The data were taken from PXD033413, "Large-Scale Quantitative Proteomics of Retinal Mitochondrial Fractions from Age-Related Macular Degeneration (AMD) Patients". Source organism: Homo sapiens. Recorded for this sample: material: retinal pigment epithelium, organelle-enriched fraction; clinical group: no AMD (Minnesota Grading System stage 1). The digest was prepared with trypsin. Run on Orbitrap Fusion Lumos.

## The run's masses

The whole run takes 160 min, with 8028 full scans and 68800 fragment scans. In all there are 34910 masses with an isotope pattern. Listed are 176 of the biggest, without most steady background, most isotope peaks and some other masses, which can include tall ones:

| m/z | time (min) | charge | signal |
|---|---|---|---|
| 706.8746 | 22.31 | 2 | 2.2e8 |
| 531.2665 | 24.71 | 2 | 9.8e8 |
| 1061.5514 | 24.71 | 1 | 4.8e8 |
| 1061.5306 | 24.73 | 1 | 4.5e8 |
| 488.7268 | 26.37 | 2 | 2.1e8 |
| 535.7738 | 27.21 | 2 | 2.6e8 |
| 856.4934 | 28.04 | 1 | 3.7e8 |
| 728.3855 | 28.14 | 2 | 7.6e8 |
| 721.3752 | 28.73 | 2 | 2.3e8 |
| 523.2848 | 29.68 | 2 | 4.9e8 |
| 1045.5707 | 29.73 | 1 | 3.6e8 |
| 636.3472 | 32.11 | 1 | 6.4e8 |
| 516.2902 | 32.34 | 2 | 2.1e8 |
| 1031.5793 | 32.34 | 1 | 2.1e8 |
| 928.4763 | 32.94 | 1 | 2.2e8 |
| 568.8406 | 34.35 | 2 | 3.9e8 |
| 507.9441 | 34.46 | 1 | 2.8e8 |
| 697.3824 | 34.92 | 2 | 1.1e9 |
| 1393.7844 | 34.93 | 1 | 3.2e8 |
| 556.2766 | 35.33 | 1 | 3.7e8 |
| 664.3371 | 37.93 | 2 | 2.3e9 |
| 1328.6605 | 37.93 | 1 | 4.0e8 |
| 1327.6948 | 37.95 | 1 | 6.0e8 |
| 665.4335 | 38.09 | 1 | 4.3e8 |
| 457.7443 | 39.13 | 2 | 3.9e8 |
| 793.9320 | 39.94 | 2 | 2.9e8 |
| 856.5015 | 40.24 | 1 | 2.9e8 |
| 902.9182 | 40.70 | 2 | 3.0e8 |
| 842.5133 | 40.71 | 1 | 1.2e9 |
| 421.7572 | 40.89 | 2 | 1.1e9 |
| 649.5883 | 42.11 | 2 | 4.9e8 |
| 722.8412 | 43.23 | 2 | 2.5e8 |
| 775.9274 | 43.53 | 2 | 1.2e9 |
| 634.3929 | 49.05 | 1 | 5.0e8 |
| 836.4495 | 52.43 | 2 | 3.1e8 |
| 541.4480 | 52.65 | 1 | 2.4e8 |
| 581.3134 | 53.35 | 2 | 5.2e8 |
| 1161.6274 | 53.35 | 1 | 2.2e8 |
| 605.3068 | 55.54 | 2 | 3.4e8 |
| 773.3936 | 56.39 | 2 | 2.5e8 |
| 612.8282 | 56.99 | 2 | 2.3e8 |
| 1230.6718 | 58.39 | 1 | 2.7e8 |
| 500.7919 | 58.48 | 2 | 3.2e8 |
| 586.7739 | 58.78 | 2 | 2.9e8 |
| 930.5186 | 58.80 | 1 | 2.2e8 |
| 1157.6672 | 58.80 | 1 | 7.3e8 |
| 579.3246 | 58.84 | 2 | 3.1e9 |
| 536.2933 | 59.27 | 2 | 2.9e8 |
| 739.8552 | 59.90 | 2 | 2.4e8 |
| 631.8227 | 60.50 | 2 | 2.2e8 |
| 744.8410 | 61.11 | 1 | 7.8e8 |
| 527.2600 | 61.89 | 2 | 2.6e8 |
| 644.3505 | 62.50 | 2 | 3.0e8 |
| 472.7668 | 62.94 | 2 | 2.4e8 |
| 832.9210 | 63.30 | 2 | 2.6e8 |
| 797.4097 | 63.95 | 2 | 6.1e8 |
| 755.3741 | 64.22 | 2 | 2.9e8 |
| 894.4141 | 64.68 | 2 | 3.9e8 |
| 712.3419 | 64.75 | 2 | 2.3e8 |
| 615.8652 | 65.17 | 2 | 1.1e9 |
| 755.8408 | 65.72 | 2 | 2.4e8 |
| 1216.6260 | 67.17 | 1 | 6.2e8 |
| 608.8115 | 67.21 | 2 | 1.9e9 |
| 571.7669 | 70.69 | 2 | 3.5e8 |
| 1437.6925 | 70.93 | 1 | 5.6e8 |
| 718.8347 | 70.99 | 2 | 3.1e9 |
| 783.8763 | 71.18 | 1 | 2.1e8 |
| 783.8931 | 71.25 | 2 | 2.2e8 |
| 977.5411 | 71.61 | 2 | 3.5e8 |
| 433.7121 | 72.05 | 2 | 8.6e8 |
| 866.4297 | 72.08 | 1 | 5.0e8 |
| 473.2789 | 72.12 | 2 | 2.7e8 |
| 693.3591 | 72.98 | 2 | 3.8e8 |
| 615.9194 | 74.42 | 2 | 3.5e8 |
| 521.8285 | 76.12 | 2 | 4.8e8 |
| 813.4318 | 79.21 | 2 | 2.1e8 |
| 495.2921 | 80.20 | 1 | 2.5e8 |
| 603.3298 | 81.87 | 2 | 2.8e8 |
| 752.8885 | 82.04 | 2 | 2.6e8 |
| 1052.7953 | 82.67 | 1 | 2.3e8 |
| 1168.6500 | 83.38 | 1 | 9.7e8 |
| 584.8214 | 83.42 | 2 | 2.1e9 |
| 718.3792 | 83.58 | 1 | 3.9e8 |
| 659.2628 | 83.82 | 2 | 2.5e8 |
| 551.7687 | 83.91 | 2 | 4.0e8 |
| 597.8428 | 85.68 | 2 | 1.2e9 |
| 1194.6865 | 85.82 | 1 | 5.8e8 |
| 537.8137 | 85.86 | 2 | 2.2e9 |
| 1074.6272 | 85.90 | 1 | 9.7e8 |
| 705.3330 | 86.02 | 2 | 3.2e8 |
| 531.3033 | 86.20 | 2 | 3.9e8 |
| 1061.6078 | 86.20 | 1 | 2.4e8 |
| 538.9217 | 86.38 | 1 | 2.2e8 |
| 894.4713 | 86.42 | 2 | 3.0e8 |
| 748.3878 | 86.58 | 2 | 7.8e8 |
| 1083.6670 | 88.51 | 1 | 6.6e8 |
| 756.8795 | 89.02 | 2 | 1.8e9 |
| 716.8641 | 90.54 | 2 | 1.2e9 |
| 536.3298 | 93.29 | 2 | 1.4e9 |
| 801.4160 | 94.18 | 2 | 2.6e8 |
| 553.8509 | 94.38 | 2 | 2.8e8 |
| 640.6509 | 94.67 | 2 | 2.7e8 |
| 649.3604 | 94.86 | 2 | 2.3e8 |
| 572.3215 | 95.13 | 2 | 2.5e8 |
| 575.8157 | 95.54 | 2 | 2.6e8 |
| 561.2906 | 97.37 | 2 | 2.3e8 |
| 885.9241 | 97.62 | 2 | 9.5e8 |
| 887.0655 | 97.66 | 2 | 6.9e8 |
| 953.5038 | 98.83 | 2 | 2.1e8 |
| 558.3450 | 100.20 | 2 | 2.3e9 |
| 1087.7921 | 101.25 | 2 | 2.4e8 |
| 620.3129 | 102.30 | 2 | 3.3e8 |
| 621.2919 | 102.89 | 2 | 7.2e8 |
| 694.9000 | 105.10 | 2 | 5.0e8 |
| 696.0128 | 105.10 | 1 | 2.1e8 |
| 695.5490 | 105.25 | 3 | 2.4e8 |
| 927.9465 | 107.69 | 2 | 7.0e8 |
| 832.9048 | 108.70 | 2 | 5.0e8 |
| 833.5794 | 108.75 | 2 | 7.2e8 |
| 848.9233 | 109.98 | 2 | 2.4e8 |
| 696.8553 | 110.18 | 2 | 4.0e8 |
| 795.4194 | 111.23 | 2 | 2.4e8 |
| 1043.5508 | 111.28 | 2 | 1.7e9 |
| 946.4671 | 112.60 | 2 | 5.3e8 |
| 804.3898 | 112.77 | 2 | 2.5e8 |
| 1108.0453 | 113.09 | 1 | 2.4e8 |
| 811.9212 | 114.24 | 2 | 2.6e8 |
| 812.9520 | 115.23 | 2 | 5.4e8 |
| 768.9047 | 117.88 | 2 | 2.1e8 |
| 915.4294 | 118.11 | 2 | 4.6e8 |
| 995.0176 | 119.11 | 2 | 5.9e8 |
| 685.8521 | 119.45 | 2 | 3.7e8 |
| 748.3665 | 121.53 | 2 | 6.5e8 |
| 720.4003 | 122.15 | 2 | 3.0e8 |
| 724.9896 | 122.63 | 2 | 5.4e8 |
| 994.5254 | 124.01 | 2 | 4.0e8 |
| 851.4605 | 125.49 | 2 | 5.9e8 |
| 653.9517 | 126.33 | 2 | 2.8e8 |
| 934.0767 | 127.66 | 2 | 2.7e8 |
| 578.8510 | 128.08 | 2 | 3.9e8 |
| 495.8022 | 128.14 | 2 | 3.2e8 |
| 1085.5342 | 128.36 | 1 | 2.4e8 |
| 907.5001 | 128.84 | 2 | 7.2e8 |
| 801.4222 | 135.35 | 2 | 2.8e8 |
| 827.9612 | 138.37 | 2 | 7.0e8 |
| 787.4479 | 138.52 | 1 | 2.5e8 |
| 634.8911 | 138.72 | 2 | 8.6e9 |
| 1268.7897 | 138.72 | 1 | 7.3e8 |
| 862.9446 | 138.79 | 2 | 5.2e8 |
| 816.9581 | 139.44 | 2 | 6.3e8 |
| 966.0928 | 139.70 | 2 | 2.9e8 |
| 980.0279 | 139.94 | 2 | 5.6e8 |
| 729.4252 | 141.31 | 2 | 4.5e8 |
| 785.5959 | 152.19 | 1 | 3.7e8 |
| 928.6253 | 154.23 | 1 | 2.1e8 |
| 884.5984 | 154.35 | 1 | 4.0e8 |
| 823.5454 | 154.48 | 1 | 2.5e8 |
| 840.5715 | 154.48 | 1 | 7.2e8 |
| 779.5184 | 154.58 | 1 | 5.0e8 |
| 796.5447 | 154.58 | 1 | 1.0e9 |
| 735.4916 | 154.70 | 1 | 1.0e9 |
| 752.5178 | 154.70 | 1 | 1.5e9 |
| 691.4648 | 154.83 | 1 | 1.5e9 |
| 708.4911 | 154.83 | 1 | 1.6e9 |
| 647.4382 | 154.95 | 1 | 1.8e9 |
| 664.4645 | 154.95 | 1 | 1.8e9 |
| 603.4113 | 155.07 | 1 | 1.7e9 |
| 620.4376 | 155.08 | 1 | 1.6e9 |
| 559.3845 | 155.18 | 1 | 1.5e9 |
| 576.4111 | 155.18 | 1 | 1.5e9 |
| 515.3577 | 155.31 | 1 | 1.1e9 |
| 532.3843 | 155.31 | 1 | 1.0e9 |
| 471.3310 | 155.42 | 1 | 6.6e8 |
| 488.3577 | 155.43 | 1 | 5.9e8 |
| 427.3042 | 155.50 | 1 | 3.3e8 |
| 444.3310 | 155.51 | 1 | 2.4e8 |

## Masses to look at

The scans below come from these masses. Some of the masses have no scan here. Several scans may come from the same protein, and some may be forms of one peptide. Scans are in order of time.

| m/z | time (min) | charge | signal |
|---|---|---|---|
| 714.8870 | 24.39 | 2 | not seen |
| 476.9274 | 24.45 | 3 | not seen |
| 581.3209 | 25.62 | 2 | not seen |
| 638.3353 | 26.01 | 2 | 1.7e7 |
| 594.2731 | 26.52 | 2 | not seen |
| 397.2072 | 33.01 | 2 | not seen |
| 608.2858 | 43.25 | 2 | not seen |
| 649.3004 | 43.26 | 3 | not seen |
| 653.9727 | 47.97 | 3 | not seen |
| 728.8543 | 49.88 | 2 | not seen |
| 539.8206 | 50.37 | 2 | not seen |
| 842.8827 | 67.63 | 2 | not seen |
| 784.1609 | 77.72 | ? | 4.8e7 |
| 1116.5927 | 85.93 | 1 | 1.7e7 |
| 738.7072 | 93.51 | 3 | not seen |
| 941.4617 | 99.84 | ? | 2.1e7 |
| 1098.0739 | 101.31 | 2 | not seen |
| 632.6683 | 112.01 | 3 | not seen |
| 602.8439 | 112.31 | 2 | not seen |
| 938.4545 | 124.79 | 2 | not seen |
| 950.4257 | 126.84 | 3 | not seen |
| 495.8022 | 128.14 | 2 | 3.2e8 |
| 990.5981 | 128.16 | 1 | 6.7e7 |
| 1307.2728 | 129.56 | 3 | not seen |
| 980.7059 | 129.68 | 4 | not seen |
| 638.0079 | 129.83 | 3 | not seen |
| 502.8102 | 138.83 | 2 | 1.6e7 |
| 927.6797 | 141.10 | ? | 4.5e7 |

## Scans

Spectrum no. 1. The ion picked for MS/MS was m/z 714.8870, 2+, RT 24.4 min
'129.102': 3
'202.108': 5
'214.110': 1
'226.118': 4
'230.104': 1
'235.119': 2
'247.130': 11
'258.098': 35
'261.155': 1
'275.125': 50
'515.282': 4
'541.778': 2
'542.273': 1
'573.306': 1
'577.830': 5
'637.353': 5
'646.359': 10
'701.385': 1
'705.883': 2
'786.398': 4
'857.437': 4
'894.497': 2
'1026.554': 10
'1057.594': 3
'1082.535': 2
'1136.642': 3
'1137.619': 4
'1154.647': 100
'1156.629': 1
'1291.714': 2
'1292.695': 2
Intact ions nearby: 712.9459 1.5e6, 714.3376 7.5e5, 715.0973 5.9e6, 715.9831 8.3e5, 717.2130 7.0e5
Proposed sequence: HHPSIRPTLEGGK, 90%
Source protein: Electron transfer flavoprotein-ubiquinone oxidoreductase, mitochondrial (ETFDH, Q16134)
Fragment annotation: 1154.647 = y11, 275.125 = b2, 247.130 = a2, 646.359 = y12 2+, 637.353 = y12-H2O 2+, 577.830 = y11 2+, 1137.619 = y11-NH3, 1136.642 = y11-H2O, 129.102 = y1-H2O, 1057.594 = y10, 235.119 = int HP, 1291.714 = y12, 705.883 = precursor-H2O 2+, 261.155 = y3, 701.385 = y7

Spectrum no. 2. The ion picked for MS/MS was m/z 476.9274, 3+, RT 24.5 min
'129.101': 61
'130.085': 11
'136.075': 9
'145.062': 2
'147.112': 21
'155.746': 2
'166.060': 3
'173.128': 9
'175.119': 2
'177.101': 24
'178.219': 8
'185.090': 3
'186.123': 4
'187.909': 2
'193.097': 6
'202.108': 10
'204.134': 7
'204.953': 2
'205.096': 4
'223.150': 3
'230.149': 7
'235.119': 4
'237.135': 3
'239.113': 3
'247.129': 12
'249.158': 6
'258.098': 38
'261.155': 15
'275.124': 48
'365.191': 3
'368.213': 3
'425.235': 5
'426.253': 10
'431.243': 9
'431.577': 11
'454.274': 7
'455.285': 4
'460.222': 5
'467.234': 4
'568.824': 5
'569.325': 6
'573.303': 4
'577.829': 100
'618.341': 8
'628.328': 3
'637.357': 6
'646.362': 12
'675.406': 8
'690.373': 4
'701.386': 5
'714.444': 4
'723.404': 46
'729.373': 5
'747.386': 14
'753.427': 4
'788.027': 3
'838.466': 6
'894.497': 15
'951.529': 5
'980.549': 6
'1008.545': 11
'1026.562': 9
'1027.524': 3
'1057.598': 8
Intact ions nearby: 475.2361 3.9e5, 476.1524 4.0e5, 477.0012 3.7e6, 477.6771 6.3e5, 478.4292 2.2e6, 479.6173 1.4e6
The same neutral mass as scan 1, at another charge and at about the same time. Shared peaks include that scan's b2, y3, y7, y10, y11 2+ and y12 2+.
Proposed sequence: HHPSIRPTLEGGK, 99%
Source protein: Electron transfer flavoprotein-ubiquinone oxidoreductase, mitochondrial (ETFDH, Q16134)
Fragment annotation: 577.829 = y11 2+, 129.101 = y1-H2O, 275.124 = b2, 147.112 = y1, 261.155 = y3, 247.129 = a2, 646.362 = y12 2+, 130.085 = y1-NH3, 431.577 = y12 3+ 13C, 431.243 = y12 3+, 1057.598 = y10, 204.134 = y2, 454.274 = int PSIR, 637.357 = y12-H2O 2+, 568.824 = y11-H2O 2+, 701.386 = y7, 186.123 = y2-H2O

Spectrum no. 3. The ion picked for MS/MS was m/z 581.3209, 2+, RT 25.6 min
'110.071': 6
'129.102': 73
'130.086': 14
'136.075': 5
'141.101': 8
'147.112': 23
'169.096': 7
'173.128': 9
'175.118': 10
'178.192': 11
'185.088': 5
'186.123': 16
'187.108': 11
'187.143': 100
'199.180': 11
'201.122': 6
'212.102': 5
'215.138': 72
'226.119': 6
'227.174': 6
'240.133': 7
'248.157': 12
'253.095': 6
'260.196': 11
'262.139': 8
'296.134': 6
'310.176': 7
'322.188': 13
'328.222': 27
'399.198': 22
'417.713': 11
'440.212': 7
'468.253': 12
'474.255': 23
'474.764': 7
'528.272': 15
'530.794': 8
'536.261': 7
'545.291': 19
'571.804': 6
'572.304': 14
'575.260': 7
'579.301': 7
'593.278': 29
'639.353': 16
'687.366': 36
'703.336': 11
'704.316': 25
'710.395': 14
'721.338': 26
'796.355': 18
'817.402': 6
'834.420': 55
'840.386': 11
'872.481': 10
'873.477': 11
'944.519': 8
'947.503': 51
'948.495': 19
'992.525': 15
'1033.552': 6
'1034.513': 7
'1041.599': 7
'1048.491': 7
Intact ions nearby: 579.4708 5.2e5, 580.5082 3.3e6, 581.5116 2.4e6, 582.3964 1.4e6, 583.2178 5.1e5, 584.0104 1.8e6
Proposed sequence: TLLLQGHHDK, 99%
Source protein: WD repeat and FYVE domain-containing protein 1 (WDFY1, Q8IWB7)
Fragment annotation: 187.143 = a2, 129.102 = y1-H2O, 215.138 = b2, 834.420 = y7, 947.503 = y8, 593.278 = y5, 328.222 = b3, 721.338 = y6, 704.316 = y6-NH3, 147.112 = y1, 474.255 = y8 2+, 399.198 = y3, 130.086 = y1-NH3, 199.180 = int LL-CO, 417.713 = y7 2+, 262.139 = y2, 530.794 = y9 2+, 536.261 = y4, 253.095 = int HD, 110.071 = imm. H, 227.174 = int LL
Apparently also in the isolation window: APGPQAGPGPGVR, charge 2, m/z 580.81; its peaks: 169.096 = b2, 175.118 = y1, 226.119 = b3, 639.353 = y7, 710.395 = y8, 992.525 = y11

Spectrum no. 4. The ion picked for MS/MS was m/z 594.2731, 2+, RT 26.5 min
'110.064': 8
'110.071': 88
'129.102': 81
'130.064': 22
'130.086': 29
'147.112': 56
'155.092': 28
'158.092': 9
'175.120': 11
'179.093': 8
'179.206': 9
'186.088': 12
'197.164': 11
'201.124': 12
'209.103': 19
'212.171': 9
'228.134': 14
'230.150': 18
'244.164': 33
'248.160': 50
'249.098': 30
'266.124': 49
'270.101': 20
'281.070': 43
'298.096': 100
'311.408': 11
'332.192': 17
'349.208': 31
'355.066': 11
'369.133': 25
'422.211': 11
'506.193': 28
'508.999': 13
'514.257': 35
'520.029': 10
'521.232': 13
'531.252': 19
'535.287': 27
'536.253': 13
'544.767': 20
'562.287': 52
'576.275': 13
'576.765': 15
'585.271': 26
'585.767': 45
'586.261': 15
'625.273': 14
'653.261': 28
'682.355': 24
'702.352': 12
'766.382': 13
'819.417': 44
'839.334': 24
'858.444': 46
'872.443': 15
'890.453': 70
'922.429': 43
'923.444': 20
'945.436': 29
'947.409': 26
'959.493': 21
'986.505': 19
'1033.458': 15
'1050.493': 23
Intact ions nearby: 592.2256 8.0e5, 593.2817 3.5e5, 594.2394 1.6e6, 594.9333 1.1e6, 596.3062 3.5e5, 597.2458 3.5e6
Proposed sequence: C(+57.02)HAHFWTTK, 99%
Source protein: Retinol dehydrogenase 10 (RDH10, Q8IZV5)
Fragment annotation: 298.096 = b2, 110.071 = imm. H, 129.102 = y1-H2O, 890.453 = y7, 147.112 = y1, 248.160 = y2, 819.417 = y6, 514.257 = y8 2+, 349.208 = y3, 130.086 = y1-NH3, 506.193 = b4, 653.261 = b5, 535.287 = y4, 585.271 = precursor-H2O 2+, 369.133 = b3, 839.334 = b6, 682.355 = y5, 270.101 = a2, 209.103 = int HA, 230.150 = y2-H2O, 872.443 = y7-H2O, 536.253 = int FWTT

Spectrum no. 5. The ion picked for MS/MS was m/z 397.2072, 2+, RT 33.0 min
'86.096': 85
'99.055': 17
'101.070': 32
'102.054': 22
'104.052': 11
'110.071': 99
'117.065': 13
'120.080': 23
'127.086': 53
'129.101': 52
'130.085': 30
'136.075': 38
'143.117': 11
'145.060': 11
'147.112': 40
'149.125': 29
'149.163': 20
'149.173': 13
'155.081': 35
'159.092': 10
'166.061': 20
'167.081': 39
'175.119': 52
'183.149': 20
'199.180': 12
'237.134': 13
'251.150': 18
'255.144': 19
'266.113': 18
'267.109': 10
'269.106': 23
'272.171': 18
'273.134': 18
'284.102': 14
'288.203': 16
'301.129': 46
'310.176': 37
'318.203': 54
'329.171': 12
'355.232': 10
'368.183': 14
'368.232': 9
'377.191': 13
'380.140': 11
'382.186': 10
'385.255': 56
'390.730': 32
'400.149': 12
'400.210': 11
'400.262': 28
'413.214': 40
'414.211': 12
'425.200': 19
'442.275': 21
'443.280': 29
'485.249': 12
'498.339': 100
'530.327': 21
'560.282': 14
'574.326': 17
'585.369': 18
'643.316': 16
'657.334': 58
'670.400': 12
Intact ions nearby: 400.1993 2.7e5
Proposed sequence: no peptide assigned

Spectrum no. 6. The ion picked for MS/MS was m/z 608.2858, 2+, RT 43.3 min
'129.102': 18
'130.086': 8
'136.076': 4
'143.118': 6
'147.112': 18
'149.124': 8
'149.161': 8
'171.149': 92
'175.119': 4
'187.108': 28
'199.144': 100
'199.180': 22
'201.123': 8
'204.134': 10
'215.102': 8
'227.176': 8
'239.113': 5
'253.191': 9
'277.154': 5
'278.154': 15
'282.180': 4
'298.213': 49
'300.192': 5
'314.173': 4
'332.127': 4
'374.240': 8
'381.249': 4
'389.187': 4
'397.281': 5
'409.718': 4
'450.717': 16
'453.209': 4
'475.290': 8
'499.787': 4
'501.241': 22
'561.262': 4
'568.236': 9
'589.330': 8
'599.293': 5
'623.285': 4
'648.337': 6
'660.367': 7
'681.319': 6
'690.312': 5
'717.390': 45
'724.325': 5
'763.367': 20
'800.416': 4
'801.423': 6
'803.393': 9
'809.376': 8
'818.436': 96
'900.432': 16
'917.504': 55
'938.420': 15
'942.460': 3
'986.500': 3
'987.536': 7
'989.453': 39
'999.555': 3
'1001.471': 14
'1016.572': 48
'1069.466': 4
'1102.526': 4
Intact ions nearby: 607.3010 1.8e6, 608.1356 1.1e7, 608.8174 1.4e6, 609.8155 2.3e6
Proposed sequence: DVTHDLQEMK, 99%
Source protein: Solute carrier family 2, facilitated glucose transporter member 1 (SLC2A1, P11166)
Fragment annotation: 187.108 = a2, 501.241 = y8 2+, 763.367 = y6, 129.102 = y1-H2O, 147.112 = y1, 450.717 = y7 2+, 900.432 = y7, 938.420 = b8, 278.154 = y2, 1001.471 = y8, 568.236 = b5, 130.086 = y1-NH3, 215.102 = b2, 809.376 = b7, 648.337 = y5, 681.319 = b6, 389.187 = y3-H2O, 453.209 = b4, 1069.466 = b9

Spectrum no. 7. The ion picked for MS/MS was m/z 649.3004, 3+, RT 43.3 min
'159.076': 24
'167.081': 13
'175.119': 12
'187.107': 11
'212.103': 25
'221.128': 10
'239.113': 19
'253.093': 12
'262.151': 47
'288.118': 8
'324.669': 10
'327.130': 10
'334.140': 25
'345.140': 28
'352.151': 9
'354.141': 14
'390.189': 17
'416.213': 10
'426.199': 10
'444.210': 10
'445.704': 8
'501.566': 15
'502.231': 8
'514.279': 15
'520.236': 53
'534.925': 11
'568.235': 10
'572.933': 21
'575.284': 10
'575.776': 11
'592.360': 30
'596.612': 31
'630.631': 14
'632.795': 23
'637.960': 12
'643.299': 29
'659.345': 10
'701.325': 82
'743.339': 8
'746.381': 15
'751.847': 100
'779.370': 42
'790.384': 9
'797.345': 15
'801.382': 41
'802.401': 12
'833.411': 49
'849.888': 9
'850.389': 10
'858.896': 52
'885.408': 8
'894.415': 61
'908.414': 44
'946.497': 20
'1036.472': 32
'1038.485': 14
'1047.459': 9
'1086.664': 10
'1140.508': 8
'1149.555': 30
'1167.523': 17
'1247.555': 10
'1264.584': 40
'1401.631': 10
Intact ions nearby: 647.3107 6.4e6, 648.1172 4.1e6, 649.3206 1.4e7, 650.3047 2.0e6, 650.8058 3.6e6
Proposed sequence: GTADVTHDLQEMKEESR, 99%
Source protein: Solute carrier family 2, facilitated glucose transporter member 1 (SLC2A1, P11166)
Fragment annotation: 751.847 = y12 2+, 701.325 = y11 2+, 894.415 = y15 2+, 520.236 = y4, 858.896 = y14 2+, 262.151 = y2, 908.414 = y7, 779.370 = y6, 801.382 = y13 2+, 1264.584 = y10, 1036.472 = y8, 596.612 = y15 3+, 1149.555 = y9, 643.299 = precursor-H2O 3+, 345.140 = b4, 212.103 = b3-H2O, 159.076 = b2, 632.795 = y10 2+, 572.933 = y14 3+, 239.113 = int TH, 390.189 = y6 2+, 1167.523 = b11, 797.345 = b8, 1038.485 = b10, 354.141 = int THD, 253.093 = int HD, 175.119 = y1, 426.199 = b5-H2O, 575.284 = y9 2+, 850.389 = y14-NH3 2+, 444.210 = b5, 324.669 = y5 2+, 1247.555 = y10-NH3, 327.130 = b4-H2O, 1401.631 = y11, 416.213 = a5, 849.888 = y14-H2O 2+, 288.118 = int TAD, 743.339 = y12-NH3 2+, 445.704 = y7-H2O 2+, 502.231 = int LQEM, 885.408 = y15-H2O 2+

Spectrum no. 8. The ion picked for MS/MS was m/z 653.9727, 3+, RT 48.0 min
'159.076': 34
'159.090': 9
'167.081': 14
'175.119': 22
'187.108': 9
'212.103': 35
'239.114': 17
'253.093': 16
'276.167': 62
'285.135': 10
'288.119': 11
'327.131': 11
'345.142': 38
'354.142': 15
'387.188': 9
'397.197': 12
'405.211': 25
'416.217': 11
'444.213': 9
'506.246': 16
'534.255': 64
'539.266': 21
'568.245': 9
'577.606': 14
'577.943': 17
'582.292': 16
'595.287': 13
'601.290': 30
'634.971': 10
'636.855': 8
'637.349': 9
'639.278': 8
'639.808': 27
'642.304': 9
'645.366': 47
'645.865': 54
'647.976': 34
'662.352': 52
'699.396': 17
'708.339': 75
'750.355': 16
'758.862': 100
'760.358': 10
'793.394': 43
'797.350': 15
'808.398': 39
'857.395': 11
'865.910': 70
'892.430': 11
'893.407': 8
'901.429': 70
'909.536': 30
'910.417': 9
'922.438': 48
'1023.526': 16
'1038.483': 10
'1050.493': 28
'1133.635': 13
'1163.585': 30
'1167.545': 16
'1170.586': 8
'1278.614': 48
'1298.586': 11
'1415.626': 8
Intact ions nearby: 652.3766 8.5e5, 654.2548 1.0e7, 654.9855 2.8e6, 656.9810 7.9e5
Proposed sequence: GTADVTHDLQEMKEE(+14.02)SR, 50%; or GTADVTHDLQEMKEESR(+14.02), 25%
Localization is not certain.
Source protein: Solute carrier family 2, facilitated glucose transporter member 1 (SLC2A1, P11166), if the peptide is right
Fragment annotation (first sequence): 758.862 = y12 2+, 708.339 = y11 2+, 865.910 = y14 2+, 901.429 = y15 2+, 534.255 = y4, 662.352 = y5, 1278.614 = y10, 922.438 = y7, 793.394 = y6, 808.398 = y13 2+, 345.142 = b4, 212.103 = b3-H2O, 159.076 = b2, 647.976 = precursor-H2O 3+, 601.290 = y15 3+, 1163.585 = y9, 1050.493 = y8, 639.808 = y10 2+, 405.211 = y3, 175.119 = y1, 239.114 = int TH, 577.943 = y14 3+ 13C, 253.093 = int HD, 582.292 = y9 2+, 1167.545 = b11, 750.355 = y12-NH3 2+, 797.350 = b8, 354.142 = int THD, 577.606 = y14 3+, 397.197 = y6 2+, 857.395 = y14-NH3 2+, 327.131 = b4-H2O, 1298.586 = b12, 288.119 = int TAD, 416.217 = a5, 892.430 = b9-H2O, 634.971 = y16 3+, 1038.483 = b10, 444.213 = b5, 387.188 = int TADV, 893.407 = b16 2+

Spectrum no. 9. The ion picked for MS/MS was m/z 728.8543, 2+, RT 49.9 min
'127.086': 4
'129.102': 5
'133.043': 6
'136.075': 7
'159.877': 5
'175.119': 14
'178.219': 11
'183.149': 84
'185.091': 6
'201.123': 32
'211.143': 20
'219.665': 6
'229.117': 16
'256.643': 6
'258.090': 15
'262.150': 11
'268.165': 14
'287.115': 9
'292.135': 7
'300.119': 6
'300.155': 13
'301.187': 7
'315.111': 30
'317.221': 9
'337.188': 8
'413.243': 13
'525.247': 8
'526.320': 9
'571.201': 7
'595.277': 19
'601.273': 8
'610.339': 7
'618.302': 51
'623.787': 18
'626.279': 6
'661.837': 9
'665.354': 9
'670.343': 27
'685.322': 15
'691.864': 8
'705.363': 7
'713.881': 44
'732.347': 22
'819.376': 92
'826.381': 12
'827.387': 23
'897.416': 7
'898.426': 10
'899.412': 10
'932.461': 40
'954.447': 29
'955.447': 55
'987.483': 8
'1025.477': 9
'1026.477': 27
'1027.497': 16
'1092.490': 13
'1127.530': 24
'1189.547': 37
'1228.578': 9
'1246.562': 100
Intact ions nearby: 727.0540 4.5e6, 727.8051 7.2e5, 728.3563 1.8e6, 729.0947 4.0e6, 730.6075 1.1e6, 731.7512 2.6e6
Proposed sequence: PIGPC(+57.02)ISNPC(+57.02)VSR, 99%
Fragment annotation: 1246.562 = y11, 819.376 = y7, 183.149 = a2, 618.302 = y5, 932.461 = y8, 1189.547 = y10, 201.123 = int IS, 315.111 = int GPC(+57.02), 732.347 = y6, 211.143 = b2, 595.277 = y10 2+, 623.787 = y11 2+, 258.090 = int PC(+57.02), 268.165 = b3, 175.119 = y1, 1092.490 = y9, 262.150 = y2, 601.273 = y5-NH3, 525.247 = b5, 133.043 = imm. C(cam)

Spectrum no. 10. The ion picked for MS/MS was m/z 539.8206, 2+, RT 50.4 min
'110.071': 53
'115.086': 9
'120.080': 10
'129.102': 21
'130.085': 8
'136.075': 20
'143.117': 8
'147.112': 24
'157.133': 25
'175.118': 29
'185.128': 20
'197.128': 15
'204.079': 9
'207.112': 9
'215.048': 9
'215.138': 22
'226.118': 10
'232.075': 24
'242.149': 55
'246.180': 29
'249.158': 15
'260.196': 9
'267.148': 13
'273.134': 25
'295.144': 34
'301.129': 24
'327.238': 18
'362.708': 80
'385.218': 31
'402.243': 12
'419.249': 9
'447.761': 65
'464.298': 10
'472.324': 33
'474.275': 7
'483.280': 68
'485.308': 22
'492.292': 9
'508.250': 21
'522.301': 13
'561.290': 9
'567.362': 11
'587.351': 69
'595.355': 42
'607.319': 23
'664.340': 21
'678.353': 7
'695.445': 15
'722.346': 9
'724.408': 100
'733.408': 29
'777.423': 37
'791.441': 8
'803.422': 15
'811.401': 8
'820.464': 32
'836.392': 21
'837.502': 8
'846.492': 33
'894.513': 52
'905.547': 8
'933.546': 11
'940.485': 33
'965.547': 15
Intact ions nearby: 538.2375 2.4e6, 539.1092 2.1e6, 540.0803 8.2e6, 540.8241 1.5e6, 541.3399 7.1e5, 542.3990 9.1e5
Proposed sequence: LAGLHDAILR, 99%
Source protein: Iron-sulfur clusters transporter ABCB7, mitochondrial (ABCB7, O75027)
Fragment annotation: 724.408 = y6, 362.708 = y6 2+, 587.351 = y5, 483.280 = y9 2+, 447.761 = y8 2+, 242.149 = b3, 110.071 = imm. H, 894.513 = y8, 472.324 = y4, 820.464 = y7-NH3, 175.118 = y1, 157.133 = a2, 607.319 = b6, 185.128 = b2, 965.547 = y9, 464.298 = a5, 492.292 = b5, 419.249 = y7 2+, 791.441 = b8, 678.353 = b7
Apparently also in the isolation window: RLDPIPQLK, charge 2, m/z 540.33; its peaks: 147.112 = y1, 260.196 = y2, 385.218 = b3, 485.308 = y4, 595.355 = b5, 695.445 = y6, 933.546 = b8

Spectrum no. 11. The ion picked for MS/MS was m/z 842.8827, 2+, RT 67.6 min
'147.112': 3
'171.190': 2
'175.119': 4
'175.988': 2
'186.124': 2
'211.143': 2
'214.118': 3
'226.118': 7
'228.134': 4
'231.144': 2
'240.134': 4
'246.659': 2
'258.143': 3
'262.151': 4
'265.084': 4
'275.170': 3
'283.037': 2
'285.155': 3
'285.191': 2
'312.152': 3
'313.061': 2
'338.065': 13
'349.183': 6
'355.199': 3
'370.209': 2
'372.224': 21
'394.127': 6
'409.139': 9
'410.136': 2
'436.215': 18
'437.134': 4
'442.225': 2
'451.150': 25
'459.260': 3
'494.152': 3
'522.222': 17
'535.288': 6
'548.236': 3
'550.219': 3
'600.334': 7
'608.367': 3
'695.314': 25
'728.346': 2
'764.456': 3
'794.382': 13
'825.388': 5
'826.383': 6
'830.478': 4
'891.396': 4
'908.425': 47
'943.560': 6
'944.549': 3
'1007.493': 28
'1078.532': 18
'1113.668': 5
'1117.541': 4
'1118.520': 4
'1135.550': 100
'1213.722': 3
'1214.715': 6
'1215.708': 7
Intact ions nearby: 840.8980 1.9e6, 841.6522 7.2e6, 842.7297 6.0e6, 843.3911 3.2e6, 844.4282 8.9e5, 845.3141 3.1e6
Proposed sequence: LC(+47.98)EGVGAVNVC(+57.02)VSSSR, 90%
Fragment annotation: 1135.550 = y11, 908.425 = y8, 1007.493 = y9, 695.314 = y6, 451.150 = b4, 1078.532 = y10, 436.215 = y4, 522.222 = a5, 794.382 = y7, 338.065 = int C(+47.98)EG, 394.127 = b3, 535.288 = y5, 349.183 = y3, 265.084 = b2, 175.119 = y1, 437.134 = int C(+47.98)EGV, 1118.520 = y11-NH3, 228.134 = int VGA, 891.396 = b9, 1117.541 = y11-H2O, 262.151 = y2, 550.219 = b5, 285.155 = int AVN, 214.118 = int VN, 186.124 = int VN-CO

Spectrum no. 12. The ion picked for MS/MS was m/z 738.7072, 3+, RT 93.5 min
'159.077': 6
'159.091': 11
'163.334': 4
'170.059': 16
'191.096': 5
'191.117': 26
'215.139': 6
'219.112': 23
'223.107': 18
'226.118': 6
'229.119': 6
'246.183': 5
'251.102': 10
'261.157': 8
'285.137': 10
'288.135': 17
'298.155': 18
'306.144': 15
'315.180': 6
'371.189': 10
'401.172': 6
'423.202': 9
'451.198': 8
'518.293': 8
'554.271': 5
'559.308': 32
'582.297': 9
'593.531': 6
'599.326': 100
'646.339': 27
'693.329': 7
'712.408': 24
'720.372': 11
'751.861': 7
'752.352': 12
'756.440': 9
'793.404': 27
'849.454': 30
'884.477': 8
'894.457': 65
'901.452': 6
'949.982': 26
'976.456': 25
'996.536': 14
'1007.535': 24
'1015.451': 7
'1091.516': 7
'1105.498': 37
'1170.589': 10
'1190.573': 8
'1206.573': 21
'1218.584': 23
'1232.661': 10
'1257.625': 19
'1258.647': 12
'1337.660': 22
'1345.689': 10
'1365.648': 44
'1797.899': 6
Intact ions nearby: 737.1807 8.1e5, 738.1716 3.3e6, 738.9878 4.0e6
Proposed sequence: ALREPYMDEIFHLPQAQR, 90%
Source protein: Dol-P-Glc:Glc(2)Man(9)GlcNAc(2)-PP-Dol alpha-1,2-glucosyltransferase (ALG10, Q5BKT4) (or a close relative)
Fragment annotation: 599.326 = y5, 1365.648 = b11, 1105.498 = b9, 976.456 = b8, 712.408 = y6, 1218.584 = b10, 1337.660 = a11, 996.536 = y8, 582.297 = y5-NH3, 751.861 = b12 2+

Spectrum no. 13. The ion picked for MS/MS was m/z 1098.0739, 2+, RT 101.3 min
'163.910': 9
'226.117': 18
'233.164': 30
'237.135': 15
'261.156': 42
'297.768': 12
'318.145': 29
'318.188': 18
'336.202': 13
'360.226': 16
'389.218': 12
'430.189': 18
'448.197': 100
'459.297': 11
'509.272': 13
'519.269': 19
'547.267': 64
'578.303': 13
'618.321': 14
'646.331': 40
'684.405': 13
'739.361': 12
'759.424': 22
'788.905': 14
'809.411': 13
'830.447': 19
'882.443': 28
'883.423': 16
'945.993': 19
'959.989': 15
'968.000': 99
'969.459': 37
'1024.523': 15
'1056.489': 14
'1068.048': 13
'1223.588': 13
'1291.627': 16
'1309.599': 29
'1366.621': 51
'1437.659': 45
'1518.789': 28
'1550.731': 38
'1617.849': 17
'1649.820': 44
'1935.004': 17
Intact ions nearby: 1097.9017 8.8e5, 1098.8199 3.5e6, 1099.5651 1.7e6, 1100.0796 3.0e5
Proposed sequence: FLPGYVGGIQEGAVTPAGVVNK with a sodium ion in place of a proton (+21.982 Da) (unlocalised), 40%
Source protein: 7-dehydrocholesterol reductase (DHCR7, Q9UBM7), if the peptide is right
Fragment annotation: 968.000 = y20 2+, 261.156 = b2, 646.331 = y13 2+, 233.164 = a2, 318.145 = int PGY, 882.443 = y18-NH3 2+, 1518.789 = y16, 226.117 = int PAG, 1935.004 = b20, 1617.849 = y17, 360.226 = y3, 1024.523 = y21 2+, 684.405 = y7, 1223.588 = b12-NH3, 578.303 = b5, 459.297 = y4

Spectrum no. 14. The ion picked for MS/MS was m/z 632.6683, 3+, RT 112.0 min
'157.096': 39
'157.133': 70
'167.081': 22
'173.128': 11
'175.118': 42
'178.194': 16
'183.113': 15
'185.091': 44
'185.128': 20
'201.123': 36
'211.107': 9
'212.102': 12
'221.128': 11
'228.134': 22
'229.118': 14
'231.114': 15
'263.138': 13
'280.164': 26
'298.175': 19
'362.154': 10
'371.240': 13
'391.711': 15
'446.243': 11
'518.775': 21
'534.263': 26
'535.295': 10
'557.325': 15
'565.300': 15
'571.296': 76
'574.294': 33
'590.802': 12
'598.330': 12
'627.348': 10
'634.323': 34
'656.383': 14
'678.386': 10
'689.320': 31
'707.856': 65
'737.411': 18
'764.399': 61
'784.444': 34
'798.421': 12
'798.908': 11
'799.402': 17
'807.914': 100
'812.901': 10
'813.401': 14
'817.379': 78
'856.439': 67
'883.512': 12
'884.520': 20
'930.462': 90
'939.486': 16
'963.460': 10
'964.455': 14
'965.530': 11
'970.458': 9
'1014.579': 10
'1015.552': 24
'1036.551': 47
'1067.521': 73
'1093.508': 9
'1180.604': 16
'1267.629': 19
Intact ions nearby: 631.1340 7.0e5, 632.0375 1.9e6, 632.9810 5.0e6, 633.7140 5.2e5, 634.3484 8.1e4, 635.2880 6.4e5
Proposed sequence: ALPSLFSLHLQDNAVDR, 99%
Source protein: Chondroadherin-like protein (CHADL, Q6NUI6)
Fragment annotation: 807.914 = y14 2+, 930.462 = y8, 817.379 = y7, 571.296 = y15 3+, 1067.521 = y9, 157.133 = a2, 856.439 = y15 2+, 707.856 = y12 2+, 764.399 = y13 2+, 185.091 = int PS, 175.118 = y1, 157.096 = int PS-CO, 201.123 = int SL, 634.323 = y11 2+, 574.294 = y5, 689.320 = y6, 280.164 = int LPS-H2O, 534.263 = y9 2+, 167.081 = int PS-H2O, 185.128 = b2, 1267.629 = y11, 298.175 = int LPS, 799.402 = y14-NH3 2+, 1180.604 = y10, 183.113 = int SL-H2O, 590.802 = y10 2+, 798.908 = y14-H2O 2+, 173.128 = int SL-CO
Apparently also in the isolation window: FTMVQVWPVR, charge 2, m/z 631.84; its peaks: 371.240 = y3, 656.383 = y5, 784.444 = y6, 883.512 = y7

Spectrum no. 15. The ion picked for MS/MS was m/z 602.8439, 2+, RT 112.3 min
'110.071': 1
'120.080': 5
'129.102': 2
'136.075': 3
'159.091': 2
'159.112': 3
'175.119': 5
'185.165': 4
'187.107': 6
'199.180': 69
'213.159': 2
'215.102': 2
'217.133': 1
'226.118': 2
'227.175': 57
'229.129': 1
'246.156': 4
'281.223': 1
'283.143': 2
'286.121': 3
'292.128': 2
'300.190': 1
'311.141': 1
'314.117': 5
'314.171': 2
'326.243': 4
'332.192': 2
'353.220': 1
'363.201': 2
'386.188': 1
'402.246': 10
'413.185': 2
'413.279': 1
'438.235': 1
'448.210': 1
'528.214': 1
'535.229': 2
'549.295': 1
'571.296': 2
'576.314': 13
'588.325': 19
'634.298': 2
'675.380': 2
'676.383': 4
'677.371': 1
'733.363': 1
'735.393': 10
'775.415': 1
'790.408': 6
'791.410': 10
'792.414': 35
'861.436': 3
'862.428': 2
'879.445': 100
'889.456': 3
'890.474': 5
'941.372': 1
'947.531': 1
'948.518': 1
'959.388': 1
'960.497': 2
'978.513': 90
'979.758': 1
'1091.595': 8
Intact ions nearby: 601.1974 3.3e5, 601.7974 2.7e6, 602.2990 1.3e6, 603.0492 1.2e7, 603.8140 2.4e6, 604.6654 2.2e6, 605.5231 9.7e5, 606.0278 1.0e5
Proposed sequence: LLVSGFWGVAR, 99%
Source protein: 7-dehydrocholesterol reductase (DHCR7, Q9UBM7)
Fragment annotation: 879.445 = y8, 978.513 = y9, 199.180 = a2, 227.175 = b2, 792.414 = y7, 588.325 = y5, 402.246 = y4, 735.393 = y6, 1091.595 = y10, 187.107 = int VS, 120.080 = imm. F, 175.119 = y1, 246.156 = y2, 185.165 = int LV-CO, 326.243 = b3, 159.112 = int VS-CO, 861.436 = y8-H2O, 159.091 = imm. W, 960.497 = y9-H2O, 213.159 = int LV, 862.428 = y8-NH3, 571.296 = y5-NH3, 292.128 = int SGF, 300.190 = int LVS, 229.129 = y2-NH3, 413.279 = b4

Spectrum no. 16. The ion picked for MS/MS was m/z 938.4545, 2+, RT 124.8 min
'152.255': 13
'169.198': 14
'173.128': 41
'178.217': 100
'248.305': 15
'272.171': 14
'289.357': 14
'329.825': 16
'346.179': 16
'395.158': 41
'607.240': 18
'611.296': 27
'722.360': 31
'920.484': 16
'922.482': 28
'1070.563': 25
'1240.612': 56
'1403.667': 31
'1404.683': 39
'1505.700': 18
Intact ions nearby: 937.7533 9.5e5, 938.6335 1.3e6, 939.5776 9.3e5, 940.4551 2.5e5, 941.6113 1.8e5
Proposed sequence: TVGNTYGNFSLATMFPR, 90%
Source protein: UBX domain-containing protein 4 (UBXN4, Q92575)
Fragment annotation: 1240.612 = y11, 173.128 = a2, 722.360 = y6, 1403.667 = y12, 922.482 = y8, 272.171 = y2

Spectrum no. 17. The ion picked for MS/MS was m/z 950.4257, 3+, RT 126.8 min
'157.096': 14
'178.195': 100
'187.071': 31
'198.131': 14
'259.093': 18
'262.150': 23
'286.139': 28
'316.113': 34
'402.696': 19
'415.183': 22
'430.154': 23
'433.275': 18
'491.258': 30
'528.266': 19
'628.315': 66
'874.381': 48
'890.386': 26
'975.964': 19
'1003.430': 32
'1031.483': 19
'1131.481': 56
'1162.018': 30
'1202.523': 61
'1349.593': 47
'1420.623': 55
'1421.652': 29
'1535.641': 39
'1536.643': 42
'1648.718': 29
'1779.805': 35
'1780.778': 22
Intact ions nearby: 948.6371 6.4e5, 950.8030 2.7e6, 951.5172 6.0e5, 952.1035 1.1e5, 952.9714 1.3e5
Proposed sequence: VGEELDEQGIMLDAFAQEMDHTQSR, 99%
Source protein: Syntaxin-10 (STX10, O60499)
Fragment annotation: 628.315 = y5, 1202.523 = y10, 1131.481 = y9, 1420.623 = y12, 874.381 = y7, 1349.593 = y11, 1536.643 = y13 13C, 1535.641 = y13, 1779.805 = y15, 316.113 = int GEE, 1003.430 = y8, 187.071 = int GE, 491.258 = y4, 1648.718 = y14, 286.139 = b3, 890.386 = y15 2+, 430.154 = int DEQG, 262.150 = y2, 415.183 = b4, 528.266 = b5, 259.093 = int EE, 157.096 = b2

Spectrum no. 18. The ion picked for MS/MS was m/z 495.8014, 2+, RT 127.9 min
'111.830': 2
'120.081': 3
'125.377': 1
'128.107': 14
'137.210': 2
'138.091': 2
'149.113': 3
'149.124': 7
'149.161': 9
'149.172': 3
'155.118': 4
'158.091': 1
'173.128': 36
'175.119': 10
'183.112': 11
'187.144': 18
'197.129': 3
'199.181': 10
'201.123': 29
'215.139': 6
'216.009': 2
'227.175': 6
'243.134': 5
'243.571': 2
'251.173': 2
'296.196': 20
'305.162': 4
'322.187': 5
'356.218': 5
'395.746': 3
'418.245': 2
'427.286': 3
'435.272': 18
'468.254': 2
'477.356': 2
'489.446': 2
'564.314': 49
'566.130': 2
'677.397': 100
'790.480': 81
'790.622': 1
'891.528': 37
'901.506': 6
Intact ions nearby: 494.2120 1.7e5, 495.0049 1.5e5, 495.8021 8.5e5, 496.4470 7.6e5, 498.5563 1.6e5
Proposed sequence: VTILELFR, 99%
Source protein: Solute carrier family 2, facilitated glucose transporter member 1 (SLC2A1, P11166)
Fragment annotation: 677.397 = y5, 790.480 = y6, 564.314 = y4, 891.528 = y7, 173.128 = a2, 201.123 = b2, 296.196 = b3-H2O, 187.144 = int TI-CO, 435.272 = y3, 183.112 = b2-H2O, 199.181 = int IL-CO, 175.119 = y1, 227.175 = int IL, 215.139 = int TI, 322.187 = y2, 356.218 = int ILE, 243.134 = int LE, 305.162 = y2-NH3, 395.746 = y6 2+, 120.081 = imm. F, 197.129 = int TI-H2O, 427.286 = b4, 418.245 = y3-NH3, 158.091 = y1-NH3

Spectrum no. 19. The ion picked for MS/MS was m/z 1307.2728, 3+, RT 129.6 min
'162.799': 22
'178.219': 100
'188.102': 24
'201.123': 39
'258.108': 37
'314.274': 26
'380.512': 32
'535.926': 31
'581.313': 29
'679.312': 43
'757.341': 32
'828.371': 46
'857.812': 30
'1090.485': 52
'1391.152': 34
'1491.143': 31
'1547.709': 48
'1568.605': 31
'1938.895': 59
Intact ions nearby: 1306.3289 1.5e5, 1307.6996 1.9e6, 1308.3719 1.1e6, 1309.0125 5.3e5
Proposed sequence: DLEAADAAALQAGNGEEEILPHC(+57.02)NLQVFTYTC(+57.02)DVGK, 60%
Source protein: Retinol dehydrogenase 10 (RDH10, Q8IZV5), if the peptide is right
Fragment annotation: 1938.895 = y16, 1090.485 = y9, 828.371 = b9, 679.312 = y6, 201.123 = a2, 258.108 = int AAD, 757.341 = b8

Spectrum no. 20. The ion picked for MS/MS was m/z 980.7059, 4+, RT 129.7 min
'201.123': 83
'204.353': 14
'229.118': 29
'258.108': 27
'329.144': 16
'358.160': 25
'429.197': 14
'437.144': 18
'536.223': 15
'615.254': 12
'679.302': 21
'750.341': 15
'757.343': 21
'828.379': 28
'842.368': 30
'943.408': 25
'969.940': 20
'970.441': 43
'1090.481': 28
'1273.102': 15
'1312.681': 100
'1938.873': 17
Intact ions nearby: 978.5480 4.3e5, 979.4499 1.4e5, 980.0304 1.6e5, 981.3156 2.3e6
Proposed sequence: DLEAADAAALQAGNGEEEILPHC(+57.02)NLQVFTYTC(+57.02)DVGK, 90%
Source protein: Retinol dehydrogenase 10 (RDH10, Q8IZV5)
Fragment annotation: 201.123 = a2, 970.441 = y16 2+ 13C, 842.368 = y7, 229.118 = b2, 828.379 = b9, 1090.481 = y9, 258.108 = int AAD, 943.408 = y8, 358.160 = b3, 757.343 = b8, 679.302 = y6, 969.940 = y16 2+, 1938.873 = y16, 329.144 = int AADA, 429.197 = b4, 615.254 = b6

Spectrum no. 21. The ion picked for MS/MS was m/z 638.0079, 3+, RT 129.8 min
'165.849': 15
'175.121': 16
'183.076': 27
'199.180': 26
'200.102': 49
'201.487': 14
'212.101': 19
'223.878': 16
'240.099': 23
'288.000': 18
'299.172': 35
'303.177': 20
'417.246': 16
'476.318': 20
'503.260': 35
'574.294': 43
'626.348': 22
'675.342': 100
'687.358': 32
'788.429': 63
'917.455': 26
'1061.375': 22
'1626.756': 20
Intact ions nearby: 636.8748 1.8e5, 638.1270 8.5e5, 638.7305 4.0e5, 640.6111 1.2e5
Proposed sequence: AQVVDLLQQELTAAEQR, 99%
Source protein: Golgin subfamily B member 1 (GOLGB1, Q14789)
Fragment annotation: 675.342 = y6, 788.429 = y7, 200.102 = b2, 574.294 = y5, 503.260 = y4, 299.172 = b3, 183.076 = b2-NH3, 917.455 = y8, 626.348 = b6, 303.177 = y2, 175.121 = y1

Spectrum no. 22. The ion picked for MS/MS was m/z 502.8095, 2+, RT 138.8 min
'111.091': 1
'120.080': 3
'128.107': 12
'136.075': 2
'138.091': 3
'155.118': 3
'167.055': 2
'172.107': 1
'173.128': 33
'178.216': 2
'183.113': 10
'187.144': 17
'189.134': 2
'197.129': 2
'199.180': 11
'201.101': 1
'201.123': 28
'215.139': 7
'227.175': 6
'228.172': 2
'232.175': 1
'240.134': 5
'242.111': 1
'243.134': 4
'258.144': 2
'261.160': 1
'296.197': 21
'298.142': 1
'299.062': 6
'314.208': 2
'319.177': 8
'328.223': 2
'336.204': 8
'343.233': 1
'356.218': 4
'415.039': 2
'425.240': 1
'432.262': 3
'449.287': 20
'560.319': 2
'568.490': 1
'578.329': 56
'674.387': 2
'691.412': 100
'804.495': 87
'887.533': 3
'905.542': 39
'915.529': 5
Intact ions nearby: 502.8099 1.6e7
Against scan 18, the neutral mass is about 14.02 Da heavier. Shared peaks include scan 18's b2. Shifted by that mass: that scan's y1 to 189.134, y2 to 336.204, y3 to 449.287, y4 to 578.329, y5 to 691.412.
Proposed sequence: VTILELFR(+14.02), 90%
Source protein: Solute carrier family 2, facilitated glucose transporter member 1 (SLC2A1, P11166)
Fragment annotation: 691.412 = y5, 804.495 = y6, 578.329 = y4, 905.542 = y7, 173.128 = a2, 201.123 = b2, 296.197 = b3-H2O, 449.287 = y3, 187.144 = int TI-CO, 199.180 = int IL-CO, 183.113 = b2-H2O, 319.177 = y2-NH3, 336.204 = y2, 215.139 = int TI, 227.175 = int IL, 356.218 = int ILE, 243.134 = int LE, 120.080 = imm. F, 887.533 = y7-H2O, 432.262 = y3-NH3, 560.319 = y4-H2O, 189.134 = y1, 314.208 = b3, 197.129 = int TI-H2O, 674.387 = y5-NH3, 328.223 = int TIL, 172.107 = y1-NH3, 261.160 = int LF

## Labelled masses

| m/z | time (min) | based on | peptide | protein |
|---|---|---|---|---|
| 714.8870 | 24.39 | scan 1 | HHPSIRPTLEGGK | ETFDH |
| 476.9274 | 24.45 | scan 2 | HHPSIRPTLEGGK | ETFDH |
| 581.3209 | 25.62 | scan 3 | TLLLQGHHDK | WDFY1 |
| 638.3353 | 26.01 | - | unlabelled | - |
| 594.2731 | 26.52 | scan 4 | C(+57.02)HAHFWTTK | RDH10 |
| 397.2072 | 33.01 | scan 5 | unlabelled | - |
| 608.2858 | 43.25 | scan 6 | DVTHDLQEMK | SLC2A1 |
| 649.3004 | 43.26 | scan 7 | GTADVTHDLQEMKEESR | SLC2A1 |
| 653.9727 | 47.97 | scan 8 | GTADVTHDLQEMKEE(+14.02)SR (only a guess) | SLC2A1, if the peptide is right |
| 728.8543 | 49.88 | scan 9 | PIGPC(+57.02)ISNPC(+57.02)VSR | - |
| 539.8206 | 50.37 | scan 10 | LAGLHDAILR | ABCB7 |
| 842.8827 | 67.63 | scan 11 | LC(+47.98)EGVGAVNVC(+57.02)VSSSR | - |
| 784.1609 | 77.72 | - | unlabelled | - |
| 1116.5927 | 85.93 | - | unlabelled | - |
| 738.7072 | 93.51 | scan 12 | ALREPYMDEIFHLPQAQR | ALG10 (or a close relative) |
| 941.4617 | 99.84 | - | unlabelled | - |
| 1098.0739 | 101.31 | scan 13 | FLPGYVGGIQEGAVTPAGVVNK and a sodium ion in place of a proton (+21.982 Da), position not fixed by the fragments (only a guess) | DHCR7, if the peptide is right |
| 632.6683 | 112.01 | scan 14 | ALPSLFSLHLQDNAVDR | CHADL |
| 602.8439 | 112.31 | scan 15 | LLVSGFWGVAR | DHCR7 |
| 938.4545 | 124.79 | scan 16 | TVGNTYGNFSLATMFPR | UBXN4 |
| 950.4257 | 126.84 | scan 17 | VGEELDEQGIMLDAFAQEMDHTQSR | STX10 |
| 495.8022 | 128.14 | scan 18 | VTILELFR | SLC2A1 |
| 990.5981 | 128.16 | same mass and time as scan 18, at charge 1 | VTILELFR | SLC2A1 |
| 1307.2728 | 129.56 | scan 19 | DLEAADAAALQAGNGEEEILPHC(+57.02)NLQVFTYTC(+57.02)DVGK (uncertain) | RDH10, if the peptide is right |
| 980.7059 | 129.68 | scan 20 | DLEAADAAALQAGNGEEEILPHC(+57.02)NLQVFTYTC(+57.02)DVGK | RDH10 |
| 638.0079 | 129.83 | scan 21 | AQVVDLLQQELTAAEQR | GOLGB1 |
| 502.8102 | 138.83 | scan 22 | VTILELFR(+14.02) | SLC2A1 |
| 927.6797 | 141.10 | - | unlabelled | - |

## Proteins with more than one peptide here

- Scans 4 and 20: 2 peptides of Retinol dehydrogenase 10 (RDH10, Q8IZV5). These scans cover residues 86-121 and 170-178 of its 341 residues. Scan 19 may belong here too.
- Scans 6, 7, 18 and 22: 3 peptides of Solute carrier family 2, facilitated glucose transporter member 1 (SLC2A1, P11166). These scans cover residues 233-249 and 257-264 of its 492 residues. Scan 8 may belong here too.